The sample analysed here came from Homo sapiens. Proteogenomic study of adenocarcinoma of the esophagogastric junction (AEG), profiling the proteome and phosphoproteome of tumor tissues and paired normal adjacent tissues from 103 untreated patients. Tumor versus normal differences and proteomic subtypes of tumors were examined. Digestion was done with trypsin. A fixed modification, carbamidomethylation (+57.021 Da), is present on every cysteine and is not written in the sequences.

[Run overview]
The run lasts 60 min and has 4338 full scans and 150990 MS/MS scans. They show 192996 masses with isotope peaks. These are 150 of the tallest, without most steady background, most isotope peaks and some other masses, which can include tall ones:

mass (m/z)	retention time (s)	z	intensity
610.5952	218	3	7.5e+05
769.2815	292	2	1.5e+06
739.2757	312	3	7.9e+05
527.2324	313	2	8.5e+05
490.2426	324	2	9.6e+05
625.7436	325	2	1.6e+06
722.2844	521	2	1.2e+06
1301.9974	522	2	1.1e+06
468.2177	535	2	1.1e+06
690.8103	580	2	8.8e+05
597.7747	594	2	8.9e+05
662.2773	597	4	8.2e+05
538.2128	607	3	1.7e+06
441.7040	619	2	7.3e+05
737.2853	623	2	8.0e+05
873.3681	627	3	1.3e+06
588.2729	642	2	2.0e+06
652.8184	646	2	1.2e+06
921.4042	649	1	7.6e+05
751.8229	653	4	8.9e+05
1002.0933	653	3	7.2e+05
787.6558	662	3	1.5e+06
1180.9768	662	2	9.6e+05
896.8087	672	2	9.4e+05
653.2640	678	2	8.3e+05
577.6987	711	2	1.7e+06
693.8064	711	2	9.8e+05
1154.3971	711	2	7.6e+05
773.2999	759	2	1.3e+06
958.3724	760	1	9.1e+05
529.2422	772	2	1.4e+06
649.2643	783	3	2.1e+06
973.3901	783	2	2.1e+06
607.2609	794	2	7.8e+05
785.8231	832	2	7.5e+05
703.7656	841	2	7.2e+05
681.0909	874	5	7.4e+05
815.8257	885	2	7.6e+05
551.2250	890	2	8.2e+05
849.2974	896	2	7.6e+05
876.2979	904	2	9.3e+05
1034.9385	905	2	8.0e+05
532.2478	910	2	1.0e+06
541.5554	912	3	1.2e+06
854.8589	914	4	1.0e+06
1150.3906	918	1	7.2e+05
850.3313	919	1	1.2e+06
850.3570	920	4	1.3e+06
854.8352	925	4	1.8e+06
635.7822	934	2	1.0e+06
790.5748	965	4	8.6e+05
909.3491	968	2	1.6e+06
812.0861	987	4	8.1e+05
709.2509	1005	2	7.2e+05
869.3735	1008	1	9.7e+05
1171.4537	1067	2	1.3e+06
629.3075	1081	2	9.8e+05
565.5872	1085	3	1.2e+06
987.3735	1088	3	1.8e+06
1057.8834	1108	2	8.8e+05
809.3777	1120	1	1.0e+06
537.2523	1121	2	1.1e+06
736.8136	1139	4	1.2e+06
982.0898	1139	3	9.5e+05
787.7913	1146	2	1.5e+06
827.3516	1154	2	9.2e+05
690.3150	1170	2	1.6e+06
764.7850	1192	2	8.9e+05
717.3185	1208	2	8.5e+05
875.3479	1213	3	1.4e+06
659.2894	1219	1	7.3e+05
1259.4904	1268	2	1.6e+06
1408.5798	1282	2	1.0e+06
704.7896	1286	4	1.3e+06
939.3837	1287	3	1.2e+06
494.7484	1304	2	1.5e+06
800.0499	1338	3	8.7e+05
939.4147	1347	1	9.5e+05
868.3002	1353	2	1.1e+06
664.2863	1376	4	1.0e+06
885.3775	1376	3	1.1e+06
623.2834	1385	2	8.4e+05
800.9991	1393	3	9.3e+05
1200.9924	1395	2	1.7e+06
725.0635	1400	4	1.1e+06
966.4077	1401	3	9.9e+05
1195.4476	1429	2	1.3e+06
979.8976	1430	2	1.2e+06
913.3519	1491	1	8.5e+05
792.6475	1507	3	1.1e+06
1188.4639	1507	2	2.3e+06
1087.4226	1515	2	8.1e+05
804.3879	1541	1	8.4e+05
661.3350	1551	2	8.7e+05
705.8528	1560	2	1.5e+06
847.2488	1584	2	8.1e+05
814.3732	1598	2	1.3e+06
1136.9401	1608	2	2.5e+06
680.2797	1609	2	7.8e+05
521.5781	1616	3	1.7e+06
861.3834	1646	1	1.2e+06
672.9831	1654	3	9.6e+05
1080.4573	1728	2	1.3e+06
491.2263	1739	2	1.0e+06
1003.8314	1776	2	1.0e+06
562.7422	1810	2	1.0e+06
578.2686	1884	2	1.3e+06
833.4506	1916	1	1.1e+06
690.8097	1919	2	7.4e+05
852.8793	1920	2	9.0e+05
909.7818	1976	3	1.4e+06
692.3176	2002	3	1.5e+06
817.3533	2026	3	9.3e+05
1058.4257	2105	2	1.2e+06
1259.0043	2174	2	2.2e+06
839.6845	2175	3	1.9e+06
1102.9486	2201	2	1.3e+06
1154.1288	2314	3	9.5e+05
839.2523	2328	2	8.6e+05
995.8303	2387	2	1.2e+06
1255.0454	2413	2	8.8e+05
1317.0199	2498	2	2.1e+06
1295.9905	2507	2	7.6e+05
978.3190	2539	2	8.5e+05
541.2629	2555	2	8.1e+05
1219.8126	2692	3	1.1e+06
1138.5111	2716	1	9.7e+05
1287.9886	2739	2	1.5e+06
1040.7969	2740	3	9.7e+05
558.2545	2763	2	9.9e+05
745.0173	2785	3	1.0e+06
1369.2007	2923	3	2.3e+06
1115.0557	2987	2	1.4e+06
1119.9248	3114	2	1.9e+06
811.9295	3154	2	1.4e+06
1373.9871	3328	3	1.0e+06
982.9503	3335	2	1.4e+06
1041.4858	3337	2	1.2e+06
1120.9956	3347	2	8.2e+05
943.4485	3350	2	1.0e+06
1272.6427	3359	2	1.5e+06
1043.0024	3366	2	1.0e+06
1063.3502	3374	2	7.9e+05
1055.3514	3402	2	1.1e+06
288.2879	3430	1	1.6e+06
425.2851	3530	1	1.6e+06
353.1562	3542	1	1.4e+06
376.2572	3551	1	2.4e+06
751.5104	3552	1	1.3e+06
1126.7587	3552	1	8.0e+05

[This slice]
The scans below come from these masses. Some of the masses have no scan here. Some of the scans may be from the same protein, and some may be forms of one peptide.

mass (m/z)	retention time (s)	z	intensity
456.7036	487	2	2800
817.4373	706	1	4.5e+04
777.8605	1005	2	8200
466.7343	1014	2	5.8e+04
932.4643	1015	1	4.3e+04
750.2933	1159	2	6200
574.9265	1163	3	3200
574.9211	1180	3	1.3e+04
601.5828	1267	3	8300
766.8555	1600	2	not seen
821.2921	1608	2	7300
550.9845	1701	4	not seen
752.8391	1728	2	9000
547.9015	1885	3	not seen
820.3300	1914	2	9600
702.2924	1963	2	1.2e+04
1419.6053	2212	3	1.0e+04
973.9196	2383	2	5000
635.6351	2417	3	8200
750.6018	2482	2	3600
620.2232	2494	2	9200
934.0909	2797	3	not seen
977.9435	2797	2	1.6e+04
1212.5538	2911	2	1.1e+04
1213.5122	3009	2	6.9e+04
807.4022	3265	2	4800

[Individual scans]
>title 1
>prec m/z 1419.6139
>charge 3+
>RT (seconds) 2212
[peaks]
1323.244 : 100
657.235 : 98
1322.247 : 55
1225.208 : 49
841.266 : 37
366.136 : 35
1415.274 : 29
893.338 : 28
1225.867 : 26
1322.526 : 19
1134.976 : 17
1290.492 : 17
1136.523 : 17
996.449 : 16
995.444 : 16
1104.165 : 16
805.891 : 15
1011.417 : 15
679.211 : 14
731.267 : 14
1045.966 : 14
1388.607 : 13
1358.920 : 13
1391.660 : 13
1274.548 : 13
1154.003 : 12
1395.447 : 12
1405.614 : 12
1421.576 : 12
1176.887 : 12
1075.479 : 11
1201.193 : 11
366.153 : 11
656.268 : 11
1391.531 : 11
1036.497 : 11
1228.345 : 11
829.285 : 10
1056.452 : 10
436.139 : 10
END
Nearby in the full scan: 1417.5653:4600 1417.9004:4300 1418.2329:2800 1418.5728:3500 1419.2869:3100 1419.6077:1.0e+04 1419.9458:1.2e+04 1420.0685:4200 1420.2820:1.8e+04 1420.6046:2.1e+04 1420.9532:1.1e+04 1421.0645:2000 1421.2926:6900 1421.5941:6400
Top hit: unassigned

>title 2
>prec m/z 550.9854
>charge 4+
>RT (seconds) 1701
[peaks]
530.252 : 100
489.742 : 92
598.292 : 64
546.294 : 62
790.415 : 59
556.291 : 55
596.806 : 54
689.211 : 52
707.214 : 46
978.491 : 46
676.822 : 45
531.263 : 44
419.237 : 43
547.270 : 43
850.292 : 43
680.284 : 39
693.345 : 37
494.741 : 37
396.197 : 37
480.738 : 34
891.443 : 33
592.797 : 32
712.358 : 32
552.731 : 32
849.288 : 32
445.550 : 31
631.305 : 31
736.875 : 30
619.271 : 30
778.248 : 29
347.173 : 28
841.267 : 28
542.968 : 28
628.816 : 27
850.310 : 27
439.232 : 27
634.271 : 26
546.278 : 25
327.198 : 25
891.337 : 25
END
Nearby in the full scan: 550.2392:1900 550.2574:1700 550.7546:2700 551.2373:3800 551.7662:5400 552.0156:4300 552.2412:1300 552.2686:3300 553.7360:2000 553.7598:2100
Top hit: S[+79.9663]HSMPSAACTISTPHHPFR
Conf.: uncertain, 60%
Next best: SHS[+79.9663]MPSAACTISTPHHPFR, outside chance, 30%; SHSMPS[+79.9663]AACTISTPHHPFR, outside chance, 5%
What each peak is, assuming the first:
y3: 419.237
y4: 556.291
y5: 693.345
y5^2+: 347.173
y6: 790.415
y7: 891.443
y8: 978.491
y8^2+: 489.742
y9^2+: 546.294
y10^2+: 596.806
y11^2+: 676.822
b6: 707.214
b7: 778.248
b8: 849.288
y8-H2O^2+: 480.738
b6-H2O: 689.211
b7-H3PO4: 680.284

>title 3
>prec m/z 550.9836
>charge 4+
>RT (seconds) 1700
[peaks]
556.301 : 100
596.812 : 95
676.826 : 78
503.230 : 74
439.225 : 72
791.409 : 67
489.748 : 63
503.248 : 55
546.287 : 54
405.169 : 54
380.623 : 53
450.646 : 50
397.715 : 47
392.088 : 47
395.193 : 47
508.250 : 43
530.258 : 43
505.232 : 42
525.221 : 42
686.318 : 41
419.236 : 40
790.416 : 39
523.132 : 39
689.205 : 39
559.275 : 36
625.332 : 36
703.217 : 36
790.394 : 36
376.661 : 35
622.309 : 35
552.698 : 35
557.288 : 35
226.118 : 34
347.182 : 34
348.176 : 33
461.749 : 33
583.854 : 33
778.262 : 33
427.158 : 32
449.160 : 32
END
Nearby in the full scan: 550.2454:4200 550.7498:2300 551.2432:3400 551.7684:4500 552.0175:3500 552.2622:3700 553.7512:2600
Top hit: S[+79.9663]HSMPSAACTISTPHHPFR
Conf.: favoured, 65%
Next best: SHS[+79.9663]MPSAACTISTPHHPFR, outside chance, 25%; SHSMPS[+79.9663]AACTISTPHHPFR, outside chance, 5%
What each peak is, assuming the first:
y3: 419.236
y4: 556.301
y5^2+: 347.182
y6: 790.416
y8^2+: 489.748
y9^2+: 546.287
y10^2+: 596.812
y11^2+: 676.826
b4: 523.132
b7: 778.262
b6-H2O: 689.205
b7-H2O^2+: 380.623

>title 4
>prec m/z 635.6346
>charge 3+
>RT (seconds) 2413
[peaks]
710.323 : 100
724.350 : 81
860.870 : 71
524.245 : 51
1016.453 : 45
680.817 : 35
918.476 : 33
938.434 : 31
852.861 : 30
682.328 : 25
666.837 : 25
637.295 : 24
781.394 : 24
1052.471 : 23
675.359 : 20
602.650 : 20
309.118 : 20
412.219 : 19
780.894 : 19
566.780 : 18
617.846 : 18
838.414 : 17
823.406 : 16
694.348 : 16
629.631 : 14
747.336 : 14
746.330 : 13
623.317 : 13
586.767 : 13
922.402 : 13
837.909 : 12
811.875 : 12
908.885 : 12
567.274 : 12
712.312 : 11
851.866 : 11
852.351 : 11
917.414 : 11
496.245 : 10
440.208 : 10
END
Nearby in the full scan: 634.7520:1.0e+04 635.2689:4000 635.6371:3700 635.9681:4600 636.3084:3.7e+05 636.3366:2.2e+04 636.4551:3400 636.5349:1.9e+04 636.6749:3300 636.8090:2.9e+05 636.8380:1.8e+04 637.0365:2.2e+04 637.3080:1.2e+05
Top hit: ETNLDSLPLVDTHS[+79.9663]KR
Conf.: uncertain, 50%
Next best: ETNLDSLPLVDT[+79.9663]HSKR, outside chance, 35%
What each peak is, assuming the first:
y7: 922.402
y9^2+: 566.780
y10^2+: 623.317
y11^2+: 666.837
y12^2+: 724.350
y13^2+: 780.894
y14^2+: 837.909
y11-H3PO4^2+: 617.846
y12-H3PO4^2+: 675.359
b4-H2O: 440.208
precursor-H2O^3+: 629.631
y13^2+ M+1: 781.394
y14^2+ M+1: 838.414

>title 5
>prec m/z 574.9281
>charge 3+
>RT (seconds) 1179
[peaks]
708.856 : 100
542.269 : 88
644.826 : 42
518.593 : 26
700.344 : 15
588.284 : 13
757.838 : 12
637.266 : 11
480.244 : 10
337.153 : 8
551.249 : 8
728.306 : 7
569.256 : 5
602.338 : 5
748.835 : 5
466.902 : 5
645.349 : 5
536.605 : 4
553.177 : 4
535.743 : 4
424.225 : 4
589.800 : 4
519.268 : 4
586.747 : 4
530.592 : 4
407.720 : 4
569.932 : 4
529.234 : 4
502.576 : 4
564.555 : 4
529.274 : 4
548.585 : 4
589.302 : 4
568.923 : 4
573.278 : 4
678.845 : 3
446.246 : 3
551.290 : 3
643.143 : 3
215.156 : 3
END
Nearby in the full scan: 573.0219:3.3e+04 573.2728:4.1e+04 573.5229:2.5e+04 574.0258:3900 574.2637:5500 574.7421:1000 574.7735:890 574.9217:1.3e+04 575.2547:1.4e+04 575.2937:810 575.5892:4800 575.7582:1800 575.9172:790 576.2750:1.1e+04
Top hit: AHQITDESLES[+79.9663]TRR
Conf.: uncertain, 50%
Next best: AHQITDESLEST[+79.9663]RR, outside chance, 25%; AHQITDES[+79.9663]LESTRR, outside chance, 10%
What each peak is, assuming the first:
y5: 728.306
y8^2+: 529.234
y9^2+: 586.747
y10^2+: 637.266
y12^2+: 757.838
y13^3+: 551.249
b5: 551.290
y8-H3PO4^2+: 480.244
y10-H3PO4^2+: 588.284
y11-H3PO4^2+: 644.826
y12-H3PO4^2+: 708.856
y12-H2O^2+: 748.835
precursor-H3PO4^3+: 542.269
precursor-H2O^3+: 568.923
precursor-NH3^3+: 569.256

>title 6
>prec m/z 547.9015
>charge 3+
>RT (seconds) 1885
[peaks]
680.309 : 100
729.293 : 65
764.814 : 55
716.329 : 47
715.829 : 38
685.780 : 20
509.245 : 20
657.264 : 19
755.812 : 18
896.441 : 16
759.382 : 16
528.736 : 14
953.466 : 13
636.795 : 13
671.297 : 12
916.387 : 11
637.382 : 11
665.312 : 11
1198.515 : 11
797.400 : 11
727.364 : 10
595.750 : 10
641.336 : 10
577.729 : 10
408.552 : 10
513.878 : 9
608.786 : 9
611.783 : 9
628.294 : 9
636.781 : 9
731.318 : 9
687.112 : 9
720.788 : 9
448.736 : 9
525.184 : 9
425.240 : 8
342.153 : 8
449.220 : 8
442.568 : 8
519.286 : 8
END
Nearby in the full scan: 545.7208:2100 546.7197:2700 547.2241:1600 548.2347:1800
Top hit: QMPSESLDPAFS[+79.9663]PR
Conf.: outside chance, 25%
What each peak is:
y5: 657.264
y10: 1198.515

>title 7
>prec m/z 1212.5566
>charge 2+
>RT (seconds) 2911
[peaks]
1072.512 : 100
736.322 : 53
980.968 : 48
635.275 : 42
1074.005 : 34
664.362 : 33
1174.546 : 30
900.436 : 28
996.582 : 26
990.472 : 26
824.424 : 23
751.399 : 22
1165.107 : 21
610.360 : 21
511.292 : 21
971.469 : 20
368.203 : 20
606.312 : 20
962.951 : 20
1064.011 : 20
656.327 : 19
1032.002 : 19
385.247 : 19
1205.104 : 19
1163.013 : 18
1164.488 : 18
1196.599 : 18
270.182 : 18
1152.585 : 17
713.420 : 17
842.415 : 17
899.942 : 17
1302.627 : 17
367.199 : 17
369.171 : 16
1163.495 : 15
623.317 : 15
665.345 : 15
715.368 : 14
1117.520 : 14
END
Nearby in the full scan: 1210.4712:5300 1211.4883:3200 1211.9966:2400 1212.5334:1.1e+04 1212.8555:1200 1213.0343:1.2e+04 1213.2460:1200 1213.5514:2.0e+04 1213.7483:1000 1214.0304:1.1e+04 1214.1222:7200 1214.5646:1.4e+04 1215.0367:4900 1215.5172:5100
Top hit: S[+79.9663]LPSPSLSSSVQGQGPVTMEAER
Conf.: uncertain, 55%
Next best: SLPSPSLSSS[+79.9663]VQGQGPVTMEAER, outside chance, 15%; SLPSPSLS[+79.9663]SSVQGQGPVTMEAER, outside chance, 10%; SLPS[+79.9663]PSLSSSVQGQGPVTMEAER, outside chance, 5%
What each peak is, assuming the first:
y5: 635.275
y6: 736.322
y10: 1117.520
y11: 1174.546
y21^2+: 1072.512
y9-H2O: 971.469
y21-NH3^2+: 1064.011
b4-H3PO4: 367.199
b7-H3PO4: 664.362
b8-H3PO4: 751.399
b12-H3PO4: 1152.585
int PSPS: 369.171

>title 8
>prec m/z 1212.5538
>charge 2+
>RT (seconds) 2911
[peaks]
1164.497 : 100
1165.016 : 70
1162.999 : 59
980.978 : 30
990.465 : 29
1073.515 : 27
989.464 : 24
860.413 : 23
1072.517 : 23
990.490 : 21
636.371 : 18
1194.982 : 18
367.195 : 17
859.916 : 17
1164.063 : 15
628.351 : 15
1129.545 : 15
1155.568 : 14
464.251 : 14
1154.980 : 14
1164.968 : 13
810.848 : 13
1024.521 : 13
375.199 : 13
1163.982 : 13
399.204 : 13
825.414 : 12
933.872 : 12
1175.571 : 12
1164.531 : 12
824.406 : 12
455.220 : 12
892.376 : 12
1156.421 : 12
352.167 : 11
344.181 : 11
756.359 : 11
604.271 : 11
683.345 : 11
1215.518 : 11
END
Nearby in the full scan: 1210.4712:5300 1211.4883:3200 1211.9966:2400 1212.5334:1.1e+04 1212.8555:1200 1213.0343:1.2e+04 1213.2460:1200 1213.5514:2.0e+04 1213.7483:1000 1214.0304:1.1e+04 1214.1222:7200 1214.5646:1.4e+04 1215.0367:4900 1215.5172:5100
Top hit: S[+79.9663]LPSPSLSSSVQGQGPVTMEAER
Conf.: uncertain, 40%
Next best: SLPSPSLSSS[+79.9663]VQGQGPVTMEAER, outside chance, 15%; SLPS[+79.9663]PSLSSSVQGQGPVTMEAER, outside chance, 10%; SLPSPSLS[+79.9663]SSVQGQGPVTMEAER, outside chance, 5%
What each peak is, assuming the first:
y3: 375.199
y9: 989.464
y21^2+: 1072.517
b4-H3PO4: 367.195
b5-H3PO4: 464.251
b11-H3PO4: 1024.521
y9 M+1: 990.465

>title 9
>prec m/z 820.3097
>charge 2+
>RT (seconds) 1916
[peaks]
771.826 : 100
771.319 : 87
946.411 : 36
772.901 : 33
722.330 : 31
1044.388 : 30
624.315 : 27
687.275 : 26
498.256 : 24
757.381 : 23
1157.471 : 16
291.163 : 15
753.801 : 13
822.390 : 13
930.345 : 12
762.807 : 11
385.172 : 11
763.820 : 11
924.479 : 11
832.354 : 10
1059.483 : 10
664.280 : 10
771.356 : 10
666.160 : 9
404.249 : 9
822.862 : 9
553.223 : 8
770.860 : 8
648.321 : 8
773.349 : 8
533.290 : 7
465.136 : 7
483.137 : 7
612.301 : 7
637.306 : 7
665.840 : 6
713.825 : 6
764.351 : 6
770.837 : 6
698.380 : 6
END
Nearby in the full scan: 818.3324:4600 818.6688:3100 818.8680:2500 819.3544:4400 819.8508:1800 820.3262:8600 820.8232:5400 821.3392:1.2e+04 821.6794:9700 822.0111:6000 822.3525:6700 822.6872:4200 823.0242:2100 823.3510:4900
Top hit: S[+79.9663]VSEINS[+79.9663]DDELSGK
Conf.: probable, 90%
Next best: SVS[+79.9663]EINS[+79.9663]DDELSGK, outside chance, 5%
What each peak is, assuming the first:
y3: 291.163
y4: 404.249
y5: 533.290
y6: 648.321
y8: 930.345
y9: 1044.388
y10: 1157.471
y12^2+: 687.275
y8-H3PO4: 832.354
y9-H3PO4: 946.411
y10-H3PO4: 1059.483
b4-H3PO4: 385.172
b4-H2O: 465.136
b5-H3PO4: 498.256
b6-H3PO4: 612.301
precursor-H3PO4^2+: 771.319
precursor-H3PO4^2+ M+1: 771.826

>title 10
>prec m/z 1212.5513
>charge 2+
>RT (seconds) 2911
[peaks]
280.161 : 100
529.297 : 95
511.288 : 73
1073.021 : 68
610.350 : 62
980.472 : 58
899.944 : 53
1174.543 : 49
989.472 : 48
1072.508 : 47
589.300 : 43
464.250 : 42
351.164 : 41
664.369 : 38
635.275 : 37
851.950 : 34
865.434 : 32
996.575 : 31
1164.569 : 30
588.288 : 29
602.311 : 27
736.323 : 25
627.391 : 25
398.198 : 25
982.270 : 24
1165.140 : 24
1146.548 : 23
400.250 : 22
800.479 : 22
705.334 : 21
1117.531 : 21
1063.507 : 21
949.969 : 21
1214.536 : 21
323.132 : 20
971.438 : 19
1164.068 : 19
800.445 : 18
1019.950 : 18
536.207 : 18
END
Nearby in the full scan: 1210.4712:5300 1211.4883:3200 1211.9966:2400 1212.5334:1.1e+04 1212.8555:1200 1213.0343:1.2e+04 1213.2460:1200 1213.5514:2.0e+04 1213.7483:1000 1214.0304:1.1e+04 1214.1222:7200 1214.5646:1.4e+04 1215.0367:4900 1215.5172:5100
Top hit: S[+79.9663]LPSPSLSSSVQGQGPVTMEAER
Conf.: uncertain, 50%
Next best: SLPS[+79.9663]PSLSSSVQGQGPVTMEAER, outside chance, 30%
What each peak is, assuming the first:
y5: 635.275
y6: 736.323
y9: 989.472
y10: 1117.531
y11: 1174.543
y19^2+: 980.472
y21^2+: 1072.508
y21-H2O^2+: 1063.507
b3-H3PO4: 280.161
b5-H3PO4: 464.250
b7-H3PO4: 664.369

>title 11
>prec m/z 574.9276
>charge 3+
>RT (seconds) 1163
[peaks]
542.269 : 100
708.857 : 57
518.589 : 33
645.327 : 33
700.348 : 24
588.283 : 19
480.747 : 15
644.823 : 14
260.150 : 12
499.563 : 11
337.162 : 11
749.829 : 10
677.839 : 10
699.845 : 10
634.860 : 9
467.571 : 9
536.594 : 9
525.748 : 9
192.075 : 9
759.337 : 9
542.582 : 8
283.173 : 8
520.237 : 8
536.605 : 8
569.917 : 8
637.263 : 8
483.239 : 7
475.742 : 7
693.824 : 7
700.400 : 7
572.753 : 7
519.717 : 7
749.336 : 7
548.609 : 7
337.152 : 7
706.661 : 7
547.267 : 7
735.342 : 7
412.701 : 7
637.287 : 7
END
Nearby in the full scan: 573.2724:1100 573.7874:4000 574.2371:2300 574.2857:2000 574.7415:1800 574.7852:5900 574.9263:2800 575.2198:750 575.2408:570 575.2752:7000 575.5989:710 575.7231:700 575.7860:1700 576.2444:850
Top hit: AHQITDES[+79.9663]LESTRR
Conf.: outside chance, 30%
Next best: AHQIT[+79.9663]DESLESTRR, outside chance, 25%; AHQITDESLES[+79.9663]TRR, outside chance, 25%; AHQITDESLEST[+79.9663]RR, outside chance, 10%
What each peak is, assuming the first:
y4^2+: 260.150
y10^2+: 637.263
y11^2+: 693.824
b3: 337.162
y8-H2O^2+: 520.237
y10-H3PO4^2+: 588.283
y11-H3PO4^2+: 644.823
y12-H3PO4^2+: 708.857
y12-NH3^2+: 749.336
precursor-H3PO4^3+: 542.269

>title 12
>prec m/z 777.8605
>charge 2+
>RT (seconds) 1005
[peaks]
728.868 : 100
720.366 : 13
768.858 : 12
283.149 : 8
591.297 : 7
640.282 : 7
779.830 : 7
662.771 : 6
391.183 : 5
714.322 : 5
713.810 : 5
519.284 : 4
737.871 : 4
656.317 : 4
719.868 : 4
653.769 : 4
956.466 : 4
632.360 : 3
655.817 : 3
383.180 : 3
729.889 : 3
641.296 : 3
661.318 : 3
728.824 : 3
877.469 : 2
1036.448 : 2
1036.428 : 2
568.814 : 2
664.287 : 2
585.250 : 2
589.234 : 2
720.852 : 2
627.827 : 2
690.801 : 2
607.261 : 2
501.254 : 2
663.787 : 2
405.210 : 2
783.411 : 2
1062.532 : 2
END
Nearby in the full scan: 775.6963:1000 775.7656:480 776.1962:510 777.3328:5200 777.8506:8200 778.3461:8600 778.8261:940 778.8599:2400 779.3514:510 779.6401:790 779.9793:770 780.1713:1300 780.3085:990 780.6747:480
Top hit: no confident match

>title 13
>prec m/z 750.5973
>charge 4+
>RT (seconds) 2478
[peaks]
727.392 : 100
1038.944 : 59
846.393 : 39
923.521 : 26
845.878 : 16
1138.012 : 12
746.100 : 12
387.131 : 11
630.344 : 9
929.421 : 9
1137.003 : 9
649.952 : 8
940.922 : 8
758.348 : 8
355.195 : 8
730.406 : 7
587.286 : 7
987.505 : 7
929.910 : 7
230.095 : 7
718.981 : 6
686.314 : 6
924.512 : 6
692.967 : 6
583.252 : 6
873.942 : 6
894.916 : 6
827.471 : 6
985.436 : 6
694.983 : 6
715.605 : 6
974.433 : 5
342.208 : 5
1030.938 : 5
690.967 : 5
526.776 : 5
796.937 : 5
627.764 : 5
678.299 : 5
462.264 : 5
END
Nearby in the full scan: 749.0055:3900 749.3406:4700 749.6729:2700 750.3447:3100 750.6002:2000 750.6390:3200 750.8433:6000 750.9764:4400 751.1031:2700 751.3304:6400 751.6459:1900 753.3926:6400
Top hit: AKDTS[+79.9663]SEEVNLSHIVPCEPVPEEKPK
Conf.: outside chance, 35%
Next best: AKDTSS[+79.9663]EEVNLSHIVPCEPVPEEKPK, outside chance, 35%; AKDT[+79.9663]SSEEVNLSHIVPCEPVPEEKPK, outside chance, 15%
What each peak is, assuming the first:
y5: 630.344
y6: 727.392
y8: 923.521
y8^2+: 462.264
y9^2+: 526.776
b11^2+: 627.764
b15^2+: 845.878
b17^2+: 974.433
b17^3+: 649.952
b18^2+: 1038.944
b18^3+: 692.967
b20^2+: 1137.003
b20^3+: 758.348
y6-H2O^2+: 355.195
b9-H3PO4: 929.421
precursor-H2O^4+: 746.100
int PCE: 387.131
int PCEPV: 583.252

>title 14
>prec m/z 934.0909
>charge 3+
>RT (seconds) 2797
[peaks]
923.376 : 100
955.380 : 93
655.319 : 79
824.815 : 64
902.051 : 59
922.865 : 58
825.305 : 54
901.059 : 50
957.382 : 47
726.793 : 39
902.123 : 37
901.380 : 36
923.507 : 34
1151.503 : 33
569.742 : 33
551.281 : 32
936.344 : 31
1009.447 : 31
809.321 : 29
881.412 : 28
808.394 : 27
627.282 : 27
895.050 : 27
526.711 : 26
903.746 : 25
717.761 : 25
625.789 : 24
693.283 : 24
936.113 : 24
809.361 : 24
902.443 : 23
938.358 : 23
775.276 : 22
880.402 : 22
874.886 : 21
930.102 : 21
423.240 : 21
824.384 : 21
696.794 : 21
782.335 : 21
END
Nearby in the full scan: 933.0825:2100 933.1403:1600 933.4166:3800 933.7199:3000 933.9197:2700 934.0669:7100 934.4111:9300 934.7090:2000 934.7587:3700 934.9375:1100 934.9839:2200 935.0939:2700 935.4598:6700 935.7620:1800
Top hit: DTSS[+79.9663]EEVNLSHIVPCEPVPEEKPK
Conf.: outside chance, 20%
Next best: DTS[+79.9663]SEEVNLSHIVPCEPVPEEKPK, outside chance, 15%; DTSSEEVNLS[+79.9663]HIVPCEPVPEEKPK, outside chance, 15%; DT[+79.9663]SSEEVNLSHIVPCEPVPEEKPK, outside chance, 5%
What each peak is, assuming the first:
y8: 923.507
y11^2+: 655.319
b12^2+: 696.794

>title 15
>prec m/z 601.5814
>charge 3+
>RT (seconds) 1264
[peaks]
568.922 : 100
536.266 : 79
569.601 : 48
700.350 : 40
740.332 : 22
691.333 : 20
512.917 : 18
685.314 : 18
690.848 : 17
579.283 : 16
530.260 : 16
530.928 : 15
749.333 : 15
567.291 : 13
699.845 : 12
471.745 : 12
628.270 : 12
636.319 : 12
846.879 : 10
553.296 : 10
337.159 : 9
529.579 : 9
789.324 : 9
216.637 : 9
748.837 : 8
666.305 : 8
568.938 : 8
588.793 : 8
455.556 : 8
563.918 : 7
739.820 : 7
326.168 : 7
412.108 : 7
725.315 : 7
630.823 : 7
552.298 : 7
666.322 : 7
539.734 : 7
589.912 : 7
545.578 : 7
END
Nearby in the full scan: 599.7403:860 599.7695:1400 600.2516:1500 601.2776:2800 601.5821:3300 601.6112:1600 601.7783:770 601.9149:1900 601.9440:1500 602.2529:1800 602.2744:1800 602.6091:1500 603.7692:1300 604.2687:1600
Top hit: AHQITDES[+79.9663]LES[+79.9663]TRR
Conf.: uncertain, 55%
Next best: AHQITDESLES[+79.9663]T[+79.9663]RR, outside chance, 15%; AHQITDES[+79.9663]LEST[+79.9663]RR, outside chance, 15%
What each peak is, assuming the first:
y3^2+: 216.637
b3: 337.159
b6: 666.322
y10-H3PO4^2+: 628.270
y12-H3PO4^2+: 748.837
y12-NH3^2+: 789.324
precursor-H3PO4^3+: 568.922
y12-H3PO4^2+ M+1: 749.333

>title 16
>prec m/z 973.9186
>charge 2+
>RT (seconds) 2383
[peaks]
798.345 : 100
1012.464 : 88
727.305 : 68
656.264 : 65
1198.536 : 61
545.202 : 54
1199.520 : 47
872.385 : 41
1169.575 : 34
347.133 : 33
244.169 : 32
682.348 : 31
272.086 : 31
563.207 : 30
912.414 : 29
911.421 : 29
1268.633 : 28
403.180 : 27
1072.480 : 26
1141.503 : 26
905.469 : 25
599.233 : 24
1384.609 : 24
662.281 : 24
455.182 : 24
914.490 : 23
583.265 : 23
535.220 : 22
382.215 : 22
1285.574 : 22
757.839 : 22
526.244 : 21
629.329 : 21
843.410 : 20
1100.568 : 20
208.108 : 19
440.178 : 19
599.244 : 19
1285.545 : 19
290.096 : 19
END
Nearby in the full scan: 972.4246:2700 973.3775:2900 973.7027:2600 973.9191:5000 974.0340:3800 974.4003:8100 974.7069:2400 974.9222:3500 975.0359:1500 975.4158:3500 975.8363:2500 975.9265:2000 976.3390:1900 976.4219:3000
Top hit: DSSLCVSGETLAAGTSS[+79.9663]PK
Conf.: favoured, 80%
Next best: DSSLCVSGETLAAGTS[+79.9663]SPK, outside chance, 15%
What each peak is, assuming the first:
y2: 244.169
y5: 599.244
y6: 656.264
y7: 727.305
y8: 798.345
y9: 911.421
y10: 1012.464
y11: 1141.503
y12: 1198.536
y13: 1285.574
y14: 1384.609
b3: 290.096
b4: 403.180
b5: 563.207
b6: 662.281
y7-H3PO4: 629.329
y10-H3PO4: 914.490
y12-H3PO4: 1100.568
b3-H2O: 272.086
b5-H2O: 545.202
a5: 535.220

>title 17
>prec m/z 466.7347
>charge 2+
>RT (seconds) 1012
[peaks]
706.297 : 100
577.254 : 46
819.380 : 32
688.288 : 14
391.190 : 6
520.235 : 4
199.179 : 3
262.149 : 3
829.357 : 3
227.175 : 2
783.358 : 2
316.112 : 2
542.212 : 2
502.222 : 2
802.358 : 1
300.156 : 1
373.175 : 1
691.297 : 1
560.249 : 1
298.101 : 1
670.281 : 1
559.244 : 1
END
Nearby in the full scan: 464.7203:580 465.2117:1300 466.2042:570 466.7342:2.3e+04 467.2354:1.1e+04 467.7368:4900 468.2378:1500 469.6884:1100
Top hit: LLEGEESR
Conf.: secure, 99%
What each peak is:
y2: 262.149
y3: 391.190
y4: 520.235
y5: 577.254
y6: 706.297
y7: 819.380
b2: 227.175
y3-H2O: 373.175
y4-H2O: 502.222
y5-H2O: 559.244
y6-H2O: 688.288
y7-NH3: 802.358
a2: 199.179
int EGE-H2O: 298.101
int EGE: 316.112

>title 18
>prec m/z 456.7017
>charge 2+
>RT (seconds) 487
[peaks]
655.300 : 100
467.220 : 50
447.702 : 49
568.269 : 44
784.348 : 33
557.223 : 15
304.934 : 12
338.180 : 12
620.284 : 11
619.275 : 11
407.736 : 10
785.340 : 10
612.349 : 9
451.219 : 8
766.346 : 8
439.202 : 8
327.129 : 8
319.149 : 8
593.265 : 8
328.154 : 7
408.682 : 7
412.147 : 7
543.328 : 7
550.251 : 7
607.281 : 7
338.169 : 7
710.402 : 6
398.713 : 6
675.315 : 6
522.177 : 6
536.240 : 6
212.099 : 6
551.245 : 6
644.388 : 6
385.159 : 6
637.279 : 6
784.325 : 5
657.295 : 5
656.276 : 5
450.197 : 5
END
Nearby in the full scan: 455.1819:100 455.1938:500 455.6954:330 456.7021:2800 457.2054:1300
Top hit: QESTEYR
Conf.: probable, 95%
What each peak is:
y2: 338.180
y3: 467.220
y4: 568.269
y5: 655.300
y5^2+: 328.154
y6: 784.348
y3-NH3: 450.197
y4-NH3: 551.245
y5-H2O^2+: 319.149
b3-H2O: 327.129
b5-H2O: 557.223
precursor-H2O^2+: 447.702

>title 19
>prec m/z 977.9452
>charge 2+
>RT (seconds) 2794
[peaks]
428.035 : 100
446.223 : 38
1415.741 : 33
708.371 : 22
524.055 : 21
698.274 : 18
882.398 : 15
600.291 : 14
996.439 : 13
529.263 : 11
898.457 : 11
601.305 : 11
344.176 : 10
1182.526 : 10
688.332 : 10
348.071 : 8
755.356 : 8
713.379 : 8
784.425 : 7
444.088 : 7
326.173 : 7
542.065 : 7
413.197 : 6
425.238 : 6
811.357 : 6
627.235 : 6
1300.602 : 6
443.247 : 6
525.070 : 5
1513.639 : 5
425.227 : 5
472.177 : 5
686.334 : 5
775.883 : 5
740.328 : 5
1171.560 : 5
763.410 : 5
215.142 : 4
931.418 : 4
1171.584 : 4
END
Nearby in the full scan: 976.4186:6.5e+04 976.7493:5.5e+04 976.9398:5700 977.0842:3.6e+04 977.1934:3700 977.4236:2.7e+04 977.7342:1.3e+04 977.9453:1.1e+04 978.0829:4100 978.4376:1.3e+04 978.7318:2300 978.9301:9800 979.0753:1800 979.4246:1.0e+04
Top hit: IETVNESWNALAT[+79.9663]PSDK
Conf.: secure, 98%
What each peak is:
y4: 446.223
y5: 627.235
y6: 698.274
y7: 811.357
y8: 882.398
y9: 996.439
y10: 1182.526
b3: 344.176
b4: 443.247
b6: 686.334
y5-H3PO4: 529.263
y6-H3PO4: 600.291
y7-H3PO4: 713.379
y8-H3PO4: 784.425
y9-H3PO4: 898.457
y11-H3PO4: 1171.584
y12-H3PO4: 1300.602
b3-H2O: 326.173
b4-H2O: 425.238
b7-H2O: 755.356
a2: 215.142

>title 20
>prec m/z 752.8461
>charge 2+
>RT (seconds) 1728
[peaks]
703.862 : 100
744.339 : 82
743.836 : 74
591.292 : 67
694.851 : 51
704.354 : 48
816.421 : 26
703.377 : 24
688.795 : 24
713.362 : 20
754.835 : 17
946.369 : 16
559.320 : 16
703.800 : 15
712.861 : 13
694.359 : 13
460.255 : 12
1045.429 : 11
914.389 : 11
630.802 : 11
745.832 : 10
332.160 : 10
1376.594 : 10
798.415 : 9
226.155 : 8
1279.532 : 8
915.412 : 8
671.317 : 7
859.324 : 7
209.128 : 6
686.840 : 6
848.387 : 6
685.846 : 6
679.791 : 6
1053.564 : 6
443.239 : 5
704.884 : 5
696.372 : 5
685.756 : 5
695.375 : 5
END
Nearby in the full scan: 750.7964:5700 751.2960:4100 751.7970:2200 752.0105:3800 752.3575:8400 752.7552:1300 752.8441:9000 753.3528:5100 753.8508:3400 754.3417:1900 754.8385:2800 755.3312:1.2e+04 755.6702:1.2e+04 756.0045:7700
Top hit: KPFSVSST[+79.9663]PTMSR
Conf.: favoured, 70%
Next best: KPFSVSS[+79.9663]TPTMSR, outside chance, 15%; KPFSVS[+79.9663]STPTMSR, outside chance, 10%
What each peak is, assuming the first:
y5: 591.292
y7: 859.324
y8: 946.369
y9: 1045.429
y11: 1279.532
y12: 1376.594
y12^2+: 688.795
b2: 226.155
b4: 460.255
b5: 559.320
b8: 914.389
y8-H3PO4: 848.387
y12-H2O^2+: 679.791
b2-NH3: 209.128
b8-H3PO4: 816.421
precursor-H3PO4^2+: 703.862
precursor-H2O^2+: 743.836
precursor-NH3^2+: 744.339
int PFS: 332.160

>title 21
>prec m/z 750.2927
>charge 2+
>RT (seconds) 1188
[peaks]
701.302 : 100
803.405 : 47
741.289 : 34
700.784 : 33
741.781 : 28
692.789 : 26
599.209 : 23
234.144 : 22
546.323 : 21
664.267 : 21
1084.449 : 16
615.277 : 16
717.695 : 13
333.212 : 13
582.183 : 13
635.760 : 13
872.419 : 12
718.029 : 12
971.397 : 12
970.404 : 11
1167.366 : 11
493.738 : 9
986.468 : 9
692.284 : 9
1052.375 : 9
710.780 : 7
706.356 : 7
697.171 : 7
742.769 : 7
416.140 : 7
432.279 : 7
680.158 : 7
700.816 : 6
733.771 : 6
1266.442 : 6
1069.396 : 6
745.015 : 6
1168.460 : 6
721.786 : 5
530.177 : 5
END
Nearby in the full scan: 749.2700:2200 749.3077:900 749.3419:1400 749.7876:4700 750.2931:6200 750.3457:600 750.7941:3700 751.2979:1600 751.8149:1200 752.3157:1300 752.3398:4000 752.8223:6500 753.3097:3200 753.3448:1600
Top hit: GDGGENS[+79.9663]PCNVVSK
Conf.: secure, 99%
What each peak is:
y2: 234.144
y3: 333.212
y4: 432.279
y5: 546.323
y6: 706.356
y7: 803.405
y8: 970.404
y9: 1084.449
y11^2+: 635.760
y12^2+: 664.267
y13^2+: 721.786
b5: 416.140
b6: 530.177
b7: 697.171
b11: 1167.366
b12: 1266.442
y8-H3PO4: 872.419
y9-H3PO4: 986.468
y9-H3PO4^2+: 493.738
y12-H3PO4^2+: 615.277
b7-H3PO4: 599.209
b7-NH3: 680.158
b11-H3PO4: 1069.396
b12-H3PO4: 1168.460
precursor-H3PO4^2+: 701.302
precursor-H2O^2+: 741.289
precursor-NH3^2+: 741.781

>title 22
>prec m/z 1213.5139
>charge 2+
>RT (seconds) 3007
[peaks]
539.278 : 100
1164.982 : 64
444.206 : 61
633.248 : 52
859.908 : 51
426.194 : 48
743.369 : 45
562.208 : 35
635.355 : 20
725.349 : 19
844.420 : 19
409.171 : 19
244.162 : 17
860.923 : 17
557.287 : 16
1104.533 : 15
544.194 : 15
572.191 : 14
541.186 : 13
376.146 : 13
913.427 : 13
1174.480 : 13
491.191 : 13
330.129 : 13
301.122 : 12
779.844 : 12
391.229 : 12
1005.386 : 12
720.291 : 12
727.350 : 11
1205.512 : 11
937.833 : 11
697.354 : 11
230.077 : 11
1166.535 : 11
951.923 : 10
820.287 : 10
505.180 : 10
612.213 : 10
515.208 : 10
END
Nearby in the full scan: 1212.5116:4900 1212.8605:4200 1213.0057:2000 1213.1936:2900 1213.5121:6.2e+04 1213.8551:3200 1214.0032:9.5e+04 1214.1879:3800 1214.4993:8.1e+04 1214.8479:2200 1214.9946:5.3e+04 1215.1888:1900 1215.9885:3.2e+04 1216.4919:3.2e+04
Top hit: none found

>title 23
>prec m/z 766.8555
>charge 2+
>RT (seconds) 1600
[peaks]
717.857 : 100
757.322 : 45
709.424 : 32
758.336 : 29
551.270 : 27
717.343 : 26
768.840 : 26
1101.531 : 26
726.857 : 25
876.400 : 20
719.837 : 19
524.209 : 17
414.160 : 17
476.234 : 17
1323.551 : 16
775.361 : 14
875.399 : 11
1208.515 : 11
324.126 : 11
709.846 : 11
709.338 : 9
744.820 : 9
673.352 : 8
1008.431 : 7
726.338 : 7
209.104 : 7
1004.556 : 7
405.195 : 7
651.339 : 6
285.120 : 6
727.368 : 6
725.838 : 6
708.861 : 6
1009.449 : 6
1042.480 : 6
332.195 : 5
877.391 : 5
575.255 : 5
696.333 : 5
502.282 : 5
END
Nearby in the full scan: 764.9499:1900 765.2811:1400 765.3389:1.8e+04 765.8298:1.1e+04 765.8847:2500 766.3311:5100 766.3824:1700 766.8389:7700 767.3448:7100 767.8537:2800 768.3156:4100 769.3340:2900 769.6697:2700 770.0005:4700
Top hit: SNTEPQS[+79.9663]PPIASPK
Conf.: uncertain, 60%
What each peak is:
y7: 709.424
y10: 1101.531
y10^2+: 551.270
y10-H3PO4^2+: 502.282
b3-H2O: 285.120
b4-H2O: 414.160
precursor-H3PO4^2+: 717.857
precursor-NH3^2+: 758.336

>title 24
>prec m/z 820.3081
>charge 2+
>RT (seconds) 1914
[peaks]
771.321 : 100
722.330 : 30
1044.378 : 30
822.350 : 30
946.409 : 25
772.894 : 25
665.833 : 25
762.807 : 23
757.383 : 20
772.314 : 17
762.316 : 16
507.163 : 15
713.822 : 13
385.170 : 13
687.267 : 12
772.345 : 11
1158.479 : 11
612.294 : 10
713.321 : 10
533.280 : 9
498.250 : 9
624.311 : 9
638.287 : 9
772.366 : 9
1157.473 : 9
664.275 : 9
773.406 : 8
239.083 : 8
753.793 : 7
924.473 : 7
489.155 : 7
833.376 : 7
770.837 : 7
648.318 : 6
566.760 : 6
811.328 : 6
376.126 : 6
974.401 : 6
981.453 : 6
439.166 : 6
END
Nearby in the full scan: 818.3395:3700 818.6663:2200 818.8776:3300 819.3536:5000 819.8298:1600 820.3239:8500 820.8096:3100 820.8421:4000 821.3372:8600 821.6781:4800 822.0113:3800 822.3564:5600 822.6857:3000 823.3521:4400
The same precursor as scan 9 and at about the same time. The peaks in common include scan 9's y6, y9, y10 and y12^2+.
Top hit: S[+79.9663]VSEINS[+79.9663]DDELSGK
Conf.: favoured, 75%
Next best: S[+79.9663]VSEINSDDELS[+79.9663]GK, outside chance, 10%; SVS[+79.9663]EINS[+79.9663]DDELSGK, outside chance, 5%
What each peak is, assuming the first:
y6: 648.318
y9: 1044.378
y10: 1157.473
y12^2+: 687.267
y9-H3PO4: 946.409
y12-H3PO4^2+: 638.287
b4-H3PO4: 385.170
b5-H3PO4: 498.250
b6-H3PO4: 612.294
a2: 239.083
precursor-H3PO4^2+: 771.321
y10 M+1: 1158.479

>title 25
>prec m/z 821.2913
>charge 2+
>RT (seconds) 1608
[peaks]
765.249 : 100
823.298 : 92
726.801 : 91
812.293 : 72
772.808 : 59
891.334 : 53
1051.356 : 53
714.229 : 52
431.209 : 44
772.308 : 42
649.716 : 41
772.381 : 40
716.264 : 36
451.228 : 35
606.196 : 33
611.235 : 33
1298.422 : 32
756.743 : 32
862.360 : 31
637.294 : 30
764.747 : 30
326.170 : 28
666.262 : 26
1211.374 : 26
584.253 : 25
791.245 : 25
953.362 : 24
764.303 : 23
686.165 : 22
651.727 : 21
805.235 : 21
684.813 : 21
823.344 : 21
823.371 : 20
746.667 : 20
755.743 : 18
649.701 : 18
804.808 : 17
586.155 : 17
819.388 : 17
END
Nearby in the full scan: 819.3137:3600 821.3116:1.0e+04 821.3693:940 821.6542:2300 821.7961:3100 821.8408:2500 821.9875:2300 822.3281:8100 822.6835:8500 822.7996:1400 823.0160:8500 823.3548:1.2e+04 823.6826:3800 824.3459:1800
Top hit: LTESCCSS[+79.9663]DAFER
Conf.: probable, 85%
Next best: LTESCCS[+79.9663]SDAFER, outside chance, 15%
What each peak is, assuming the first:
y3: 451.228
y5: 637.294
y7: 891.334
y8: 1051.356
y9: 1211.374
y9^2+: 606.196
y10: 1298.422
y10^2+: 649.716
y11^2+: 714.229
y12^2+: 764.747
b4: 431.209
y8-H3PO4: 953.362
y12-H2O^2+: 755.743
b3-H2O: 326.170
precursor-H3PO4^2+: 772.308
precursor-H2O^2+: 812.293
precursor-H3PO4^2+ M+1: 772.808

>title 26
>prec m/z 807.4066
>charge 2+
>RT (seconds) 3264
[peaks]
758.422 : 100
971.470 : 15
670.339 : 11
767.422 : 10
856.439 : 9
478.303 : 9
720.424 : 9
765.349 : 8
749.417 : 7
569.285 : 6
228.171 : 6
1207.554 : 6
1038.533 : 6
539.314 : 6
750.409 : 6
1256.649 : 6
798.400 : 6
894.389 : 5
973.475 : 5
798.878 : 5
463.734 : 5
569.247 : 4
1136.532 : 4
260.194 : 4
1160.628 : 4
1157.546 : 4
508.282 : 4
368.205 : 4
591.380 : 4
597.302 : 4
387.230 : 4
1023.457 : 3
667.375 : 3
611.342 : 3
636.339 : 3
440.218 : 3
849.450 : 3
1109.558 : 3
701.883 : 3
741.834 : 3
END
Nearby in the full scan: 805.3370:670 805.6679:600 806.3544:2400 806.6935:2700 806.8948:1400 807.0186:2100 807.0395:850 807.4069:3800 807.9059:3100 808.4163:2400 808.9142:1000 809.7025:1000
Top hit: KVES[+79.9663]LQEEIAFLK
Conf.: secure, 99%
What each peak is:
y2: 260.194
y4: 478.303
y5: 591.380
y6: 720.424
y7: 849.450
b2: 228.171
b6: 765.349
b7: 894.389
b8: 1023.457
b9: 1136.532
b10: 1207.554
b5-H3PO4: 539.314
b6-H3PO4: 667.375
b9-H3PO4: 1038.533
b10-H3PO4: 1109.558
b11-H3PO4: 1256.649
precursor-H3PO4^2+: 758.422
precursor-H2O^2+: 798.400

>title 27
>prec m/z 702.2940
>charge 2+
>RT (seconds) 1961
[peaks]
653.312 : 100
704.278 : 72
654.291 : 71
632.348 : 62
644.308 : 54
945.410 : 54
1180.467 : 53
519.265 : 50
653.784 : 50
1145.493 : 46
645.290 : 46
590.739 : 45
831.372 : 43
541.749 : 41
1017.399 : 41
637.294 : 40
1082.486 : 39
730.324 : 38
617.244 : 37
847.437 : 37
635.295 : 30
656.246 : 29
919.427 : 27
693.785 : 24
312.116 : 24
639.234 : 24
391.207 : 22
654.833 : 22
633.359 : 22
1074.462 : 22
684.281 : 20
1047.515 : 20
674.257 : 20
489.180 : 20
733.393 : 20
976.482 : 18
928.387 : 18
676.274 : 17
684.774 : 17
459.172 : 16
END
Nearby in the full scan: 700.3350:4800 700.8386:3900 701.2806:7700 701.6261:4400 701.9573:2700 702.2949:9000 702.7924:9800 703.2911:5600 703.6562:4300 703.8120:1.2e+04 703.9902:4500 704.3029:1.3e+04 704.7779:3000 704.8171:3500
Top hit: EEAENTLQS[+79.9663]FR
Conf.: secure, 99%
What each peak is:
y3: 489.180
y4: 617.244
y5: 730.324
y6: 831.372
y7: 945.410
y8: 1074.462
y9: 1145.493
b4: 459.172
b6: 674.257
y3-H3PO4: 391.207
y4-H3PO4: 519.265
y5-H3PO4: 632.348
y6-H3PO4: 733.393
y7-H3PO4: 847.437
y7-NH3: 928.387
y8-H3PO4: 976.482
y9-H3PO4: 1047.515
b3-H2O: 312.116
b6-H2O: 656.246
precursor-H3PO4^2+: 653.312
precursor-NH3^2+: 693.785

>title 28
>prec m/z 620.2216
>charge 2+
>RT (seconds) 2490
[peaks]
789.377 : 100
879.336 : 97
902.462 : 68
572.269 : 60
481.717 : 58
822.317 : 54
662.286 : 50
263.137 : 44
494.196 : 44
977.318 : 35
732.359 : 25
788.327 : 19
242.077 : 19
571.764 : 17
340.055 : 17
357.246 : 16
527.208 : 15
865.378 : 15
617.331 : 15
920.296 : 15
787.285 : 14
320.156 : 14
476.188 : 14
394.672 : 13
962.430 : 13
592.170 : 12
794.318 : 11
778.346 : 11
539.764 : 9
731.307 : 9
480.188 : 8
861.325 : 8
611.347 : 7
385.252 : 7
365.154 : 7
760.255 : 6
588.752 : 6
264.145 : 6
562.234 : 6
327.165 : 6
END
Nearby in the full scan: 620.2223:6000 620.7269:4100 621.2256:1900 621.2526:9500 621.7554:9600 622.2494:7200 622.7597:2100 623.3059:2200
Top hit: unknown

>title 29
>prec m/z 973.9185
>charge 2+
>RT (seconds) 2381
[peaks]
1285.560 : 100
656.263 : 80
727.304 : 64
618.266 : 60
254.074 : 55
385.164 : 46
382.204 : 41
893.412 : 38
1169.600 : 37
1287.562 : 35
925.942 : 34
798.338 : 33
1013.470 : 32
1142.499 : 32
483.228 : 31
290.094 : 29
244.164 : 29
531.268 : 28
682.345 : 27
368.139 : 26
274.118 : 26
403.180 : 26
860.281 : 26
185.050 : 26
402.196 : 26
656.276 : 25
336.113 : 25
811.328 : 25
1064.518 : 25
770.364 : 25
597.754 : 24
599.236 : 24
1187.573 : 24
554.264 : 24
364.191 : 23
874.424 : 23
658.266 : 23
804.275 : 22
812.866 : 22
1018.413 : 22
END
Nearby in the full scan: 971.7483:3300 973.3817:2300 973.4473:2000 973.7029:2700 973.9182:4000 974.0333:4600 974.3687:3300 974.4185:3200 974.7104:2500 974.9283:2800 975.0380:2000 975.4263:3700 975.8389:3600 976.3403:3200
Top hit: DSSLCVSGETLAAGTSS[+79.9663]PK
Conf.: favoured, 75%
Next best: DSSLCVSGETLAAGTS[+79.9663]SPK, outside chance, 15%
What each peak is, assuming the first:
y2: 244.164
y5: 599.236
y6: 656.263
y7: 727.304
y8: 798.338
y13: 1285.560
b3: 290.094
b4: 403.180
y9-H2O: 893.412
y13-H3PO4: 1187.573
b4-H2O: 385.164
b10-H2O: 1018.413

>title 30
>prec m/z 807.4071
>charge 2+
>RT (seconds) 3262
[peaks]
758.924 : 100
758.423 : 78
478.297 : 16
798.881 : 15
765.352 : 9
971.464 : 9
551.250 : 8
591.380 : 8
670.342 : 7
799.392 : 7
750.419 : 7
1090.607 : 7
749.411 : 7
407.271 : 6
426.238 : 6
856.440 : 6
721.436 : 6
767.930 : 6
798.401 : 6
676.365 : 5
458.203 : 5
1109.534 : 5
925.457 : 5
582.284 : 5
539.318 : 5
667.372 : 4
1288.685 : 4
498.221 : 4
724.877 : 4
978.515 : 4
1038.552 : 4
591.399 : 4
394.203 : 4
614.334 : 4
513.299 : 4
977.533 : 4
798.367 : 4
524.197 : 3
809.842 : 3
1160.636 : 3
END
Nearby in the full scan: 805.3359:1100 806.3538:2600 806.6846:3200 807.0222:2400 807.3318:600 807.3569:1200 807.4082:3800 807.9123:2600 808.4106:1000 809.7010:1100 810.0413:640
Same precursor as scan 26 and at about the same time. The peaks in common include that scan's b6, y4 and y5.
Top hit: KVES[+79.9663]LQEEIAFLK
Conf.: secure, 99%
What each peak is:
y3: 407.271
y4: 478.297
y5: 591.380
y8: 977.533
y9: 1090.607
b6: 765.352
y11-H3PO4: 1288.685
b4-H3PO4: 426.238
b5-H3PO4: 539.318
b6-H3PO4: 667.372
b8-H3PO4: 925.457
b9-H3PO4: 1038.552
precursor-H3PO4^2+: 758.423
precursor-H2O^2+: 798.401
precursor-H3PO4^2+ M+1: 758.924

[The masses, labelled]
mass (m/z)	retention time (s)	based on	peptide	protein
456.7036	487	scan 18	QESTEYR	VIM
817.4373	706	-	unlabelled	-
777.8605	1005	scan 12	unlabelled	-
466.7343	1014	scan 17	LLEGEESR	VIM (or a close relative)
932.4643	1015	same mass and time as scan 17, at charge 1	LLEGEESR	VIM (or a close relative)
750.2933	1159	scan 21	GDGGENS[+79.9663]PCNVVSK	SNAP23
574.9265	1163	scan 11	AHQITDES[+79.9663]LESTRR (site uncertain)	SNAP23
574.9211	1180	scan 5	AHQITDESLES[+79.9663]TRR (site uncertain)	SNAP23
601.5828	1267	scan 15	AHQITDES[+79.9663]LES[+79.9663]TRR (site uncertain)	SNAP23
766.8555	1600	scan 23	SNTEPQS[+79.9663]PPIASPK (uncertain)	TMF1, if the peptide is right
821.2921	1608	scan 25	LTESCCSS[+79.9663]DAFER (site uncertain)	TMF1
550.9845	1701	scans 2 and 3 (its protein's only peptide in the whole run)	S[+79.9663]HSMPSAACTISTPHHPFR (site uncertain)	HIVEP3 (rests on one peptide)
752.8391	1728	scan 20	KPFSVSST[+79.9663]PTMSR (site uncertain)	TMF1
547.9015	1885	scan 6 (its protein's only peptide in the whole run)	QMPSESLDPAFS[+79.9663]PR (only a guess)	ABRAXAS2, if the peptide is right (rests on one peptide)
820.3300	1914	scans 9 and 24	S[+79.9663]VSEINS[+79.9663]DDELSGK (site uncertain)	TMF1
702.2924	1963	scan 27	EEAENTLQS[+79.9663]FR	VIM
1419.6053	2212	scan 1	unlabelled	-
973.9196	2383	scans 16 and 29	DSSLCVSGETLAAGTSS[+79.9663]PK (site uncertain)	TMF1
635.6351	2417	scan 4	ETNLDSLPLVDTHS[+79.9663]KR (site uncertain)	VIM
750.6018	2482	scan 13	AKDTS[+79.9663]SEEVNLSHIVPCEPVPEEKPK (site uncertain)	SPART
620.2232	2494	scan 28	unlabelled	-
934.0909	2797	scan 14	DTSS[+79.9663]EEVNLSHIVPCEPVPEEKPK (only a guess)	SPART, if the peptide is right
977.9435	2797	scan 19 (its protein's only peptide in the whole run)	IETVNESWNALAT[+79.9663]PSDK	ACO1 (rests on one peptide)
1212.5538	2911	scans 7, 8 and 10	S[+79.9663]LPSPSLSSSVQGQGPVTMEAER (uncertain)	SLA2, if the peptide is right
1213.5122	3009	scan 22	unlabelled	-
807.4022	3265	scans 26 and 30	KVES[+79.9663]LQEEIAFLK	VIM

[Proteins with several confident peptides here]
- Scans 4, 17, 18, 26, 27 and 30: 5 peptides of Vimentin (VIM, P08670). These scans cover residues 197-207, 223-235, 314-320, 403-410 and 425-440 of its 466 residues. 1 of the peptides could also come from a close relative.
- Scans 5, 11, 15 and 21: 2 peptides of Synaptosomal-associated protein 23 (SNAP23, O00161). These scans cover residues 13-26 and 104-117 of its 211 residues.
- Scans 9, 16, 20, 24, 25 and 29: 4 peptides of TATA element modulatory factor (TMF1, P82094). These scans cover residues 154-172, 313-325, 338-351 and 922-934 of its 1093 residues. Scan 23 may belong here too.